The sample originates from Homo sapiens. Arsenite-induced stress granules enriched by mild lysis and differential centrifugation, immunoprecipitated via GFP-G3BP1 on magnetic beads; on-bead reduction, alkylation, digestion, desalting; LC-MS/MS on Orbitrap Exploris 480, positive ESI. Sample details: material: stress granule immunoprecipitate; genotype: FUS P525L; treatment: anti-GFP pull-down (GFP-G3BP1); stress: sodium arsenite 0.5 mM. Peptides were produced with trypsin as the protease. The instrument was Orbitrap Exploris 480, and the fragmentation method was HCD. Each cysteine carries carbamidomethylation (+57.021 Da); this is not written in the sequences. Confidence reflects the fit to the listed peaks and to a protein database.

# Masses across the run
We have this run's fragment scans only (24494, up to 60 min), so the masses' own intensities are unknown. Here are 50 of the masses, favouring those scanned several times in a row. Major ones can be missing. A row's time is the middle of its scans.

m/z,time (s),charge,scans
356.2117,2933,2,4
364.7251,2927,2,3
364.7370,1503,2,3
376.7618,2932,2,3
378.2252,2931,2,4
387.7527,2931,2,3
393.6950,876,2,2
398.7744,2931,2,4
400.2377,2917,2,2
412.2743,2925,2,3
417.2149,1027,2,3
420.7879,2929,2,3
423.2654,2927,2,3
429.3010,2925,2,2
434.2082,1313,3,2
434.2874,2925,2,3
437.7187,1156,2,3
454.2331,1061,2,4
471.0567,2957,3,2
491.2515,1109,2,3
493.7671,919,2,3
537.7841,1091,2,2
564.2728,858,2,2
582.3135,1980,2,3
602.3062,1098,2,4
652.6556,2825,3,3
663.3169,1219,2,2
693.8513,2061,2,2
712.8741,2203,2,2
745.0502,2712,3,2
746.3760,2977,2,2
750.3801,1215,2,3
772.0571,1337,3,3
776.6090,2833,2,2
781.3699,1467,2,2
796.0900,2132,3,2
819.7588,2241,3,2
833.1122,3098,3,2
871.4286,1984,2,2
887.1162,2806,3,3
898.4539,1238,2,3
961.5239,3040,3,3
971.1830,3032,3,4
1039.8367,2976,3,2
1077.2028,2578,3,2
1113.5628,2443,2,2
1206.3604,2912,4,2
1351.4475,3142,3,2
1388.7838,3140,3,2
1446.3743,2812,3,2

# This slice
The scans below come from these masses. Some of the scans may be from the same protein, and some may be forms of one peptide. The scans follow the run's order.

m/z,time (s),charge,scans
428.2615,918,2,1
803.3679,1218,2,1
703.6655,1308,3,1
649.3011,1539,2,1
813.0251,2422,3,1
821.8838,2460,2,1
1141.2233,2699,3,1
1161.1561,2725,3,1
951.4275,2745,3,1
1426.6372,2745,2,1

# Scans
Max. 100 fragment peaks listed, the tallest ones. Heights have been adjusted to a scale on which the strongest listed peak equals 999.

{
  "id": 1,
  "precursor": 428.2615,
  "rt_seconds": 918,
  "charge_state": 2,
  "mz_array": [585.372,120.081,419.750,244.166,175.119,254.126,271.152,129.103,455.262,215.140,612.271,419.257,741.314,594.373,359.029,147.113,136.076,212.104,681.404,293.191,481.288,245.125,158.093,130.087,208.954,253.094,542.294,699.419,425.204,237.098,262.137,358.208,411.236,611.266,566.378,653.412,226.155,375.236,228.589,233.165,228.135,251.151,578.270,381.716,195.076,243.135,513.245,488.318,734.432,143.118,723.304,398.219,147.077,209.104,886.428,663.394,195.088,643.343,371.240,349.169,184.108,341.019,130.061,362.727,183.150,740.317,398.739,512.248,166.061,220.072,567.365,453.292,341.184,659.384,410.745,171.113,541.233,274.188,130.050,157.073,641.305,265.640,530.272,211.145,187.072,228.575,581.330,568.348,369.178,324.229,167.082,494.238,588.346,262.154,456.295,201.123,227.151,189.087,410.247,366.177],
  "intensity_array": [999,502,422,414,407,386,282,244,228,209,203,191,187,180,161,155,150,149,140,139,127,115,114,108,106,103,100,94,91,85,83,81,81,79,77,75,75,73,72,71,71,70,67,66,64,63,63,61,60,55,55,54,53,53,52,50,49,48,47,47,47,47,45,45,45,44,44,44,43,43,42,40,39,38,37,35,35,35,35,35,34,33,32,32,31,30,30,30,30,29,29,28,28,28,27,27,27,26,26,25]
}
Fragment annotation: 158.093 [y_1-NH3] | 175.119 [y_1] | 245.125 [y_2-NH3] | 254.126 [b_2-NH3] | 262.154 [y_2] | 271.152 [b_2] | 293.191 [y_5²⁺] | 324.229 [int PIL] | 358.208 [y_3-NH3] | 362.727 [y_6-NH3²⁺] | 371.240 [y_6²⁺] | 375.236 [y_3] | 419.257 [precursor-H2O²⁺] | 419.750 [precursor-NH3²⁺] | 453.292 [a_4] | 481.288 [b_4] | 488.318 [y_4] | 566.378 [a_5] | 567.365 [y_5-H2O] | 568.348 [y_5-NH3] | 585.372 [y_5] | 594.373 [b_5] | 653.412 [a_6] | 663.394 [b_6-H2O] | 681.404 [b_6]
Peptide matches:
1. NRPILSR [very high]

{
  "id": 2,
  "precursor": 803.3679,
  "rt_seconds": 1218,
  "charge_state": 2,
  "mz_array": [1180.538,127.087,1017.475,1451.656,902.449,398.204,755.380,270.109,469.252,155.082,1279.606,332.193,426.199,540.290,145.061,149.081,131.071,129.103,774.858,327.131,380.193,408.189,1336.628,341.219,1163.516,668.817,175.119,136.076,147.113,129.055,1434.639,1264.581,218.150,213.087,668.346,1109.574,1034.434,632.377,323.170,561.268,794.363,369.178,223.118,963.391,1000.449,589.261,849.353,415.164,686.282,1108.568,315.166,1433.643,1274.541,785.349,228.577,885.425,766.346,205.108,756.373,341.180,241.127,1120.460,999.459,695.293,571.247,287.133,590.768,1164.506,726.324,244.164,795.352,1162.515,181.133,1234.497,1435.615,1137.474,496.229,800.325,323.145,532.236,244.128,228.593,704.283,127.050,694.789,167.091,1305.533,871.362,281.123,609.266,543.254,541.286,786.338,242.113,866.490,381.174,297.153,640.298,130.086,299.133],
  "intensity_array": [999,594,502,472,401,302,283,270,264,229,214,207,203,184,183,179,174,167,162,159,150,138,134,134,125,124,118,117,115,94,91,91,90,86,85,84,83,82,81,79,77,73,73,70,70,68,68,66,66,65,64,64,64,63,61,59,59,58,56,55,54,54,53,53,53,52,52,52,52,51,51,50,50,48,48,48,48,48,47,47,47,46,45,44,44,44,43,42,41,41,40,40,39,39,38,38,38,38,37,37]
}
Fragment annotation: 127.087 [a_2] | 129.103 [y_1-H2O] | 130.086 [y_1-NH3] | 136.076 [Y immonium] | 147.113 [y_1] | 155.082 [b_2] | 213.087 [int PN[+0.9840]] | 218.150 [y_2] | 242.113 [a_3] | 270.109 [b_3] | 287.133 [int SQA] | 299.133 [a_4] | 315.166 [y_3-NH3] | 323.145 [int AHN] | 327.131 [b_4] | 332.193 [y_3] | 369.178 [int PN[+0.9840]GV] | 398.204 [a_5] | 408.189 [b_5-H2O] | 426.199 [b_5] | 469.252 [y_4] | 532.236 [int PN[+0.9840]GVY] | 540.290 [y_5] | 561.268 [a_6] | 571.247 [b_6-H2O] | 589.261 [b_6] | 590.768 [y_10²⁺] | 668.346 [y_6] | 668.817 [y_12²⁺] | 686.282 [b_7-H2O] | 704.283 [b_7] | 755.380 [y_7] | 766.346 [y_14-NH3²⁺] | 774.858 [y_14²⁺] | 794.363 [precursor-H2O²⁺] | 885.425 [y_8-NH3] | 902.449 [y_8] | 999.459 [y_9-H2O] | 1000.449 [y_9-NH3] | 1017.475 [y_9] | 1120.460 [b_11-NH3] | 1137.474 [b_11] | 1163.516 [y_10-NH3] | 1180.538 [y_10] | 1274.541 [b_12] | 1279.606 [y_11] | 1336.628 [y_12] | 1433.643 [y_13-H2O] | 1434.639 [y_13-NH3] | 1451.656 [y_13]
Peptide matches:
1. GPN[+0.9840]GVYDFSQAHNAK [very high]

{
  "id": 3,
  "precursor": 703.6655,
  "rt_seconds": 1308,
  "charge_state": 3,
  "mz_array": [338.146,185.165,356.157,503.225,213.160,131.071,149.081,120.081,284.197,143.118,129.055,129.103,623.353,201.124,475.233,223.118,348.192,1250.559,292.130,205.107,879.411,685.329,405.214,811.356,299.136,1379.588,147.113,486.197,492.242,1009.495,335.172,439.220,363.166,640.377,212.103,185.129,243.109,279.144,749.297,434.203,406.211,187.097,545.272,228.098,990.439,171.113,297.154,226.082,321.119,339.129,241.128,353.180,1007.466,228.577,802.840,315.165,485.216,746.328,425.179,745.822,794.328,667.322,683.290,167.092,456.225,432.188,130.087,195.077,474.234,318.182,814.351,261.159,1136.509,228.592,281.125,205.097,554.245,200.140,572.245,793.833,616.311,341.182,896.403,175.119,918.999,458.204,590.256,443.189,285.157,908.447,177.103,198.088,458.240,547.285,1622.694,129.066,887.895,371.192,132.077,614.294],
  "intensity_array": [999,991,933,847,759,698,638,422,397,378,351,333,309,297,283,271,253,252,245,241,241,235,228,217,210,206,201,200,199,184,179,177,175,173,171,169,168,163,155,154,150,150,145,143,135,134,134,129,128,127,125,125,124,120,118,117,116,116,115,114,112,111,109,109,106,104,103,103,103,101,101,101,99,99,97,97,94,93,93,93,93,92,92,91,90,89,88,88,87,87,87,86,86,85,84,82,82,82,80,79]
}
Fragment annotation: -
Peptide matches: not identified

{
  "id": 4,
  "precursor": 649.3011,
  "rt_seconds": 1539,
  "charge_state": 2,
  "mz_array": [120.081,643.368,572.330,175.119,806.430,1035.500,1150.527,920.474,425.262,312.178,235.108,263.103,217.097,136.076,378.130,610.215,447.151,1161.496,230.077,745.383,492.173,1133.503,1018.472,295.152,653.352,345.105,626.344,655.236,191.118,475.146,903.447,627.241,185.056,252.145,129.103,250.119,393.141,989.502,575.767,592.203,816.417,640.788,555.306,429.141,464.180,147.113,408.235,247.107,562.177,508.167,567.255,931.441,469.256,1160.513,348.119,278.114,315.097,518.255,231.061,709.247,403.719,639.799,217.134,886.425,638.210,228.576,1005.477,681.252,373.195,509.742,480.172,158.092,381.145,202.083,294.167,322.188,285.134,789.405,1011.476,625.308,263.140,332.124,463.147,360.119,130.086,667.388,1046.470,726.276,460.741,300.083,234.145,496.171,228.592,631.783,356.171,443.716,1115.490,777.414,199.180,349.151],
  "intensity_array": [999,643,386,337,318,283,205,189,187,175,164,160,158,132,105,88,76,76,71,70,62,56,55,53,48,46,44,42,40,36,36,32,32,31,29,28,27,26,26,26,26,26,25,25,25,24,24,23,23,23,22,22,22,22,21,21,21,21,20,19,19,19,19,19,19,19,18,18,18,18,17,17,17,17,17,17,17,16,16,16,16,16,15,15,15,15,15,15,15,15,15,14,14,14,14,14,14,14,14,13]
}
Fragment annotation: 120.081 [F immonium] | 136.076 [Y immonium] | 158.092 [y_1-NH3] | 175.119 [y_1] | 202.083 [int DN-CO] | 230.077 [int DN] | 231.061 [int DD] | 235.108 [a_2] | 250.119 [int NY-CO] | 263.103 [b_2] | 278.114 [int NY] | 294.167 [y_2-H2O] | 295.152 [y_2-NH3] | 312.178 [y_2] | 322.188 [y_5²⁺] | 345.105 [int DDN] | 349.151 [int NYA] | 360.119 [b_3-H2O] | 378.130 [b_3] | 393.141 [int DNY] | 403.719 [y_6²⁺] | 408.235 [y_3-NH3] | 425.262 [y_3] | 460.741 [y_7²⁺] | 464.180 [a_4] | 469.256 [int AFLH] | 475.146 [b_4-NH3] | 492.173 [b_4] | 508.167 [int DDNY] | 509.742 [y_8-NH3²⁺] | 518.255 [y_8²⁺] | 555.306 [y_4-NH3] | 567.255 [y_9-NH3²⁺] | 572.330 [y_4] | 575.767 [y_9²⁺] | 626.344 [y_5-NH3] | 627.241 [a_5] | 638.210 [b_5-NH3] | 640.788 [precursor-NH3²⁺] | 643.368 [y_5] | 655.236 [b_5] | 709.247 [b_6-NH3] | 726.276 [b_6] | 789.405 [y_6-NH3] | 806.430 [y_6] | 903.447 [y_7-NH3] | 920.474 [y_7] | 1018.472 [y_8-NH3] | 1035.500 [y_8] | 1133.503 [y_9-NH3] | 1150.527 [y_9]
Peptide matches:
1. FDDNYAFLHR [very high]

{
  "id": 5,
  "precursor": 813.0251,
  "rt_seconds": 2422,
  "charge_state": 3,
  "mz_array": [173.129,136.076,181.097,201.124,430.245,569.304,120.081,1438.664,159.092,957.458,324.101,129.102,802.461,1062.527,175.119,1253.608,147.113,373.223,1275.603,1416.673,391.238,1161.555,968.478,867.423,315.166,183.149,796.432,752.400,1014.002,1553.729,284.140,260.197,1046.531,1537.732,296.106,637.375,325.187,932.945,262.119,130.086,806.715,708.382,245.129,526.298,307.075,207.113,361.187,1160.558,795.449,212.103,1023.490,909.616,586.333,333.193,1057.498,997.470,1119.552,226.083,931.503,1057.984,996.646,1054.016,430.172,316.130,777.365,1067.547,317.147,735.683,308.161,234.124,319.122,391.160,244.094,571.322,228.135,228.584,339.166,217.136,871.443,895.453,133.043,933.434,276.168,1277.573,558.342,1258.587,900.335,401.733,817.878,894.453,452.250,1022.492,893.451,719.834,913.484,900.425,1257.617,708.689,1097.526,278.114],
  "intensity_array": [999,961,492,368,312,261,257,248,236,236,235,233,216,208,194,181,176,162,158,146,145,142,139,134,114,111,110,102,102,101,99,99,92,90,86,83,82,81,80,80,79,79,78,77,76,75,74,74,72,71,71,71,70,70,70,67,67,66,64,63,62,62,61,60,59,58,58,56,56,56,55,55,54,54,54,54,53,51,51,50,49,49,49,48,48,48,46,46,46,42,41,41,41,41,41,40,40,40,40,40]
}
Fragment annotation: 120.081 [F immonium] | 129.102 [y_1-H2O] | 130.086 [y_1-NH3] | 133.043 [C(cam) immonium] | 136.076 [Y immonium] | 147.113 [y_1] | 159.092 [W immonium] | 207.113 [y_3-NH3²⁺] | 296.106 [a_2] | 324.101 [b_2] | 333.193 [y_2] | 361.187 [int NFV] | 373.223 [int PFK] | 391.160 [int ENF] | 401.733 [y_6²⁺] | 430.172 [int WEN] | 430.245 [y_3] | 558.342 [y_4] | 719.834 [y_11²⁺] | 802.461 [y_6] | 900.335 [b_6] | 931.503 [y_7] | 1046.531 [y_8] | 1161.555 [y_9] | 1275.603 [y_10] | 1438.664 [y_11] | 1537.732 [y_12]
Peptide matches:
1. YCWENFVYNDDEPFKPWK [very high]

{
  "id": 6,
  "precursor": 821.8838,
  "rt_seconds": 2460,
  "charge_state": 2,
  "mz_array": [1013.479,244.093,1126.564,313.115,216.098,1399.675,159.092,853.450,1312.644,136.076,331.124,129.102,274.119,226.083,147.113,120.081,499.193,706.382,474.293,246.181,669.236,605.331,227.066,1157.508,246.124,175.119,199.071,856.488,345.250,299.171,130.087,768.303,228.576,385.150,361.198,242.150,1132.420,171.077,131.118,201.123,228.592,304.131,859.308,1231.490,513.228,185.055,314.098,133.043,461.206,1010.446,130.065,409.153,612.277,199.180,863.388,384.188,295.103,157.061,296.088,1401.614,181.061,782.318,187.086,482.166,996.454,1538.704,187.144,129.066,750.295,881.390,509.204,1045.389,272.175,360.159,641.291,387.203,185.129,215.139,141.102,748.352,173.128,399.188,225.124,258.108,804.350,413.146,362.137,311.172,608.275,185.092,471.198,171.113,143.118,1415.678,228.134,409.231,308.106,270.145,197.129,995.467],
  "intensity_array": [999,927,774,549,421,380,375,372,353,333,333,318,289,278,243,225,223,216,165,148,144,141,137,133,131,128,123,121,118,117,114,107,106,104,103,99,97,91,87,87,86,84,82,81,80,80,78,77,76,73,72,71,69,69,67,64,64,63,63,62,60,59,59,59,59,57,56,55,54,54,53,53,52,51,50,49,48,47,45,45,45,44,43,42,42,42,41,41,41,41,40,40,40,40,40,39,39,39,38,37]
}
Fragment annotation: 120.081 [F immonium] | 129.102 [y_1-H2O] | 130.087 [y_1-NH3] | 133.043 [C(cam) immonium] | 147.113 [y_1] | 159.092 [W immonium] | 216.098 [a_2] | 226.083 [b_2-H2O] | 227.066 [b_2-NH3] | 244.093 [b_2] | 246.124 [int SW-CO] | 246.181 [y_2] | 274.119 [int SW] | 308.106 [int CF] | 313.115 [b_3-H2O] | 314.098 [b_3-NH3] | 331.124 [b_3] | 345.250 [y_3] | 360.159 [int MEV] | 362.137 [int TME] | 387.203 [int SWL] | 409.153 [int CFT] | 461.206 [int TMEV] | 474.293 [y_4] | 499.193 [b_4-H2O] | 509.204 [int FTME] | 605.331 [y_5] | 612.277 [b_5-H2O] | 706.382 [y_6] | 853.450 [y_7] | 995.467 [y_8-H2O] | 996.454 [y_8-NH3] | 1013.479 [y_8] | 1126.564 [y_9] | 1312.644 [y_10] | 1399.675 [y_11]
Peptide matches:
1. NESWLCFTMEVVK [very high]

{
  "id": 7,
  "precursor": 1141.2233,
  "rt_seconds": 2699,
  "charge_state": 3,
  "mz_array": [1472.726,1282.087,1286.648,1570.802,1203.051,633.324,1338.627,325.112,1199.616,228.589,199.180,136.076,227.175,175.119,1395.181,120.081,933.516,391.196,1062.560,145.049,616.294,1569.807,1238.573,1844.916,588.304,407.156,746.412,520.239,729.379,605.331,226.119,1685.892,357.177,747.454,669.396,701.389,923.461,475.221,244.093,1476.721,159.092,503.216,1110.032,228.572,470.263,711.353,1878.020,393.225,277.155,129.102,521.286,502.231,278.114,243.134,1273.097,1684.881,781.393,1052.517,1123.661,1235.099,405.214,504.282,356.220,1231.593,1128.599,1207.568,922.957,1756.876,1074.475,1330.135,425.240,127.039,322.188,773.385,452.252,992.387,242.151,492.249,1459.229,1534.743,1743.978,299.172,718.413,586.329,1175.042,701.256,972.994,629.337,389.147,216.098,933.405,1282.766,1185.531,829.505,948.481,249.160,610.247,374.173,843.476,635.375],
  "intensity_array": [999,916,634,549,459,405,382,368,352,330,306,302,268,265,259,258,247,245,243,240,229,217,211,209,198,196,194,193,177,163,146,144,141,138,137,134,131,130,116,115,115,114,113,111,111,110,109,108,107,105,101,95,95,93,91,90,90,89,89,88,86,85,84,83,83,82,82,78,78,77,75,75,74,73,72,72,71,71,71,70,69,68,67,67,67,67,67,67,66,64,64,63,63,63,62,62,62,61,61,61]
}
Fragment annotation: 120.081 [F immonium] | 136.076 [Y immonium] | 159.092 [W immonium] | 175.119 [y_1] | 199.180 [a_2] | 216.098 [int SAG] | 227.175 [b_2] | 242.151 [int LQ] | 243.134 [int LE] | 244.093 [int EN] | 249.160 [int YL-CO] | 277.155 [int YL] | 278.114 [int NY] | 322.188 [y_2] | 356.220 [b_3] | 357.177 [int LEN] | 389.147 [int ENY-H2O] | 391.196 [int NYL] | 393.225 [y_3] | 407.156 [int ENY] | 452.252 [b_4-H2O] | 470.263 [b_4] | 504.282 [int NYLI] | 520.239 [int LENY] | 521.286 [y_4] | 605.331 [a_5] | 616.294 [b_5-NH3] | 633.324 [b_5] | 718.413 [a_6] | 729.379 [b_6-NH3] | 746.412 [b_6] | 747.454 [y_6] | 922.957 [y_15²⁺] | 923.461 [y_15²⁺ iso1] | 933.516 [y_8] | 1052.517 [y_17²⁺] | 1062.560 [y_9] | 1110.032 [y_18²⁺] | 1199.616 [y_10] | 1203.051 [y_20²⁺] | 1238.573 [y_21²⁺] | 1273.097 [y_22-H2O²⁺] | 1282.087 [y_22²⁺] | 1286.648 [y_11] | 1330.135 [y_23-NH3²⁺] | 1338.627 [y_23²⁺] | 1395.181 [y_24²⁺] | 1472.726 [y_12] | 1476.721 [y_25²⁺] | 1684.881 [y_14] | 1685.892 [y_14 iso1] | 1844.916 [y_15]
Peptide matches:
1. LLENYLISAGEDCVCLVWSHEGEILQAFR [very high]

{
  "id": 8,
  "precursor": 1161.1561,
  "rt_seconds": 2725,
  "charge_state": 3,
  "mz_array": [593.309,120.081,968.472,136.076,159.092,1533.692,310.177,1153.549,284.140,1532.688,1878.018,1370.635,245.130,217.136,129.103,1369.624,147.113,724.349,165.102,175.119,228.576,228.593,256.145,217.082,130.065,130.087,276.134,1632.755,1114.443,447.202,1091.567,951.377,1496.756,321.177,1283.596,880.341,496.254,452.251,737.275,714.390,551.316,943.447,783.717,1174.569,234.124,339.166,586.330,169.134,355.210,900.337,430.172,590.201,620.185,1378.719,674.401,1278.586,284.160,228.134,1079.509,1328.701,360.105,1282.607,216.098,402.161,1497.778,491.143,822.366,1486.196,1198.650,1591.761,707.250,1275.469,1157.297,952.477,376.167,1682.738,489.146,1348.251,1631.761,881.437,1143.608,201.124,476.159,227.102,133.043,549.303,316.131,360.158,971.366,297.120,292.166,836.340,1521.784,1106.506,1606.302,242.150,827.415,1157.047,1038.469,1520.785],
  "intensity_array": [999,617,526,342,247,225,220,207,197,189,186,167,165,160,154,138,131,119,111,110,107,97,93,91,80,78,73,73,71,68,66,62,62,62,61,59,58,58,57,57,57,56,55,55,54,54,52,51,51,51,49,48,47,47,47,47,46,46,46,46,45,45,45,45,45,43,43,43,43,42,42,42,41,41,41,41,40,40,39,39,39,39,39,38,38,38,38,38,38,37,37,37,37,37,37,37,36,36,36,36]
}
Fragment annotation: 120.081 [F immonium] | 129.103 [y_1-H2O] | 130.087 [y_1-NH3] | 133.043 [C(cam) immonium] | 136.076 [Y immonium] | 147.113 [y_1] | 159.092 [W immonium] | 217.082 [int SE] | 217.136 [a_2] | 245.130 [b_2] | 256.145 [int PW-CO] | 284.140 [int PW] | 292.166 [y_2-H2O] | 310.177 [y_2] | 316.131 [int WE] | 360.105 [int DDE] | 360.158 [b_3] | 376.167 [int PFM] | 402.161 [int SEGQ] | 430.172 [int WEN] | 447.202 [int PWY] | 476.159 [int CWE] | 489.146 [int DDEE] | 491.143 [int MDDE] | 496.254 [y_3] | 590.201 [int CWEN] | 593.309 [y_4] | 724.349 [y_5] | 822.366 [int PFMPWY] | 880.341 [b_7] | 951.377 [b_8] | 968.472 [y_7] | 1079.509 [y_8-NH3] | 1114.443 [b_9] | 1153.549 [y_9] | 1282.607 [y_10] | 1369.624 [y_11] | 1370.635 [y_11 iso1] | 1532.688 [y_12] | 1533.692 [y_12 iso1] | 1631.761 [y_13] | 1632.755 [y_13 iso1]
Peptide matches:
1. IMDDEEFAYCWENFVYSEGQPFMPWYK [very high]

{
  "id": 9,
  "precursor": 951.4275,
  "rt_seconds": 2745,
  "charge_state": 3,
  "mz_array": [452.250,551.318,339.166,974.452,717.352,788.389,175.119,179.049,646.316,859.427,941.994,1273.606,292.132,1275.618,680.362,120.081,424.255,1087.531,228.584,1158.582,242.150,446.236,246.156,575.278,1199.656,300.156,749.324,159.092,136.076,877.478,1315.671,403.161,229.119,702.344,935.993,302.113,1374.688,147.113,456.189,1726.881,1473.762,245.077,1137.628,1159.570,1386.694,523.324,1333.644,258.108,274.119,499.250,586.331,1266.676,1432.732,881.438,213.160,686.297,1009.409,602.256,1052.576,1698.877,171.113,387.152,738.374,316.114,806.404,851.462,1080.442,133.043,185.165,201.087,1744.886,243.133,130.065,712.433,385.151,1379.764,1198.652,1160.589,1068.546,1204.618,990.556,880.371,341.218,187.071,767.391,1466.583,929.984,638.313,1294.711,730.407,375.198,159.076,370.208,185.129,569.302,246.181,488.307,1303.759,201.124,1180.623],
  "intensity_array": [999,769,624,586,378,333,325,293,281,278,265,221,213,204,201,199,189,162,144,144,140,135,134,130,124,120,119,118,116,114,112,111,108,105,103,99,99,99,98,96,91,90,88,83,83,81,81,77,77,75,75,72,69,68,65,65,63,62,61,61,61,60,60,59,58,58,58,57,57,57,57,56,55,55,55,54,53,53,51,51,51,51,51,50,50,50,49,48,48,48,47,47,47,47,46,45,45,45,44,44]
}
Fragment annotation: 120.081 [F immonium] | 159.092 [W immonium] | 175.119 [y_1] | 246.156 [y_2] | 258.108 [int AAD] | 274.119 [a_2] | 300.156 [int ALD] | 302.113 [b_2] | 316.114 [int ADE] | 375.198 [y_3] | 385.151 [b_3-H2O] | 387.152 [int EAAD] | 403.161 [b_3] | 446.236 [y_4] | 456.189 [b_4-H2O] | 575.278 [y_5] | 602.256 [b_5] | 646.316 [y_6] | 717.352 [y_7] | 749.324 [b_6] | 788.389 [y_8] | 859.427 [y_9] | 880.371 [b_7] | 974.452 [y_10] | 1009.409 [b_8] | 1080.442 [b_9] | 1087.531 [y_11] | 1158.582 [y_12] | 1273.606 [y_13] | 1386.694 [y_14] | 1466.583 [b_13]
Peptide matches:
1. DWTAQFMEAADEALDALDAAAAEAEAR [very high]

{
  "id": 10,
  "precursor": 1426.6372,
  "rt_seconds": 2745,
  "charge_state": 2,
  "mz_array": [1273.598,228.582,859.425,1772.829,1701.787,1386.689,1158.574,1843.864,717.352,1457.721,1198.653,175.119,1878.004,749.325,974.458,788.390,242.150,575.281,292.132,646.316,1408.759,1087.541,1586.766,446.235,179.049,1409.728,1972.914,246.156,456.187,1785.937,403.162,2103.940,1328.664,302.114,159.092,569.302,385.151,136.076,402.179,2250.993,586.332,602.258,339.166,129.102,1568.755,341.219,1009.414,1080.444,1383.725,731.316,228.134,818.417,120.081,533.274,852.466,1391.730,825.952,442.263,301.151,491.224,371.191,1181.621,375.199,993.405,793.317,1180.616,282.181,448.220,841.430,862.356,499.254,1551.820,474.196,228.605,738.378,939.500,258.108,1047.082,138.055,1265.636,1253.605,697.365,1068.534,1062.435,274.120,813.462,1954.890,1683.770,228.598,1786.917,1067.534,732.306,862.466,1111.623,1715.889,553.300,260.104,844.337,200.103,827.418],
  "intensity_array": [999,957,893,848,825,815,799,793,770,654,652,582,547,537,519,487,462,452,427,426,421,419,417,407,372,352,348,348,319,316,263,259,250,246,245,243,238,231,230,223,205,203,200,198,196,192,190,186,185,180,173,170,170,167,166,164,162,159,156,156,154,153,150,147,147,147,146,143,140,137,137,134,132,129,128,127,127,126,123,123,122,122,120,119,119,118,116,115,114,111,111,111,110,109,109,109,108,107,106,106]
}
Same neutral mass as scan 9, at another charge and at about the same time. Shared peaks include that scan's y_7, y_8, y_9, y_10, y_11, y_12, y_13 and y_14.
Fragment annotation: 120.081 [F immonium] | 159.092 [W immonium] | 175.119 [y_1] | 200.103 [int AQ] | 246.156 [y_2] | 258.108 [int AAD] | 274.120 [a_2] | 301.151 [int TAQ] | 302.114 [b_2] | 371.191 [int ALDA] | 375.199 [y_3] | 385.151 [b_3-H2O] | 403.162 [b_3] | 446.235 [y_4] | 448.220 [int TAQF] | 456.187 [b_4-H2O] | 474.196 [b_4] | 575.281 [y_5] | 602.258 [b_5] | 646.316 [y_6] | 717.352 [y_7] | 731.316 [b_6-H2O] | 732.306 [b_6-NH3] | 749.325 [b_6] | 788.390 [y_8] | 859.425 [y_9] | 862.356 [b_7-H2O] | 974.458 [y_10] | 1009.414 [b_8] | 1062.435 [b_9-H2O] | 1080.444 [b_9] | 1087.541 [y_11] | 1158.574 [y_12] | 1273.598 [y_13] | 1386.689 [y_14] | 1457.721 [y_15] | 1568.755 [y_16-H2O] | 1586.766 [y_16] | 1683.770 [y_17-H2O] | 1701.787 [y_17] | 1772.829 [y_18] | 1843.864 [y_19] | 1954.890 [y_20-H2O] | 1972.914 [y_20] | 2103.940 [y_21]
Peptide matches:
1. DWTAQFMEAADEALDALDAAAAEAEAR [very high]

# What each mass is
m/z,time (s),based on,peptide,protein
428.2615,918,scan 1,NRPILSR,APOBEC3F (or a close relative)
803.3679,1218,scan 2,GPN[+0.9840]GVYDFSQAHNAK,MAGED1
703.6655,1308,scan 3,unlabelled,-
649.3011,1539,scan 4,FDDNYAFLHR,APOBEC3F
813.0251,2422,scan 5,YCWENFVYNDDEPFKPWK,APOBEC3F
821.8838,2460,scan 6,NESWLCFTMEVVK,APOBEC3F
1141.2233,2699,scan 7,LLENYLISAGEDCVCLVWSHEGEILQAFR,WDR6
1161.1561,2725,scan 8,IMDDEEFAYCWENFVYSEGQPFMPWYK,APOBEC3F
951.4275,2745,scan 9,DWTAQFMEAADEALDALDAAAAEAEAR,MAGED1
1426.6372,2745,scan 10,DWTAQFMEAADEALDALDAAAAEAEAR,MAGED1

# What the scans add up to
- Scans 1, 4, 5, 6 and 8: 5 peptides of DNA dC->dU-editing enzyme APOBEC-3F (APOBEC3F, Q8IUX4). These scans cover residues 23-29, 146-182, 214-226 and 338-355 of its 373 residues. 1 of the peptides could also come from a close relative.
- Scans 2, 9 and 10: 2 peptides of Melanoma-associated antigen D1 (MAGED1, Q9Y5V3). These scans cover residues 87-101 and 661-687 of its 778 residues.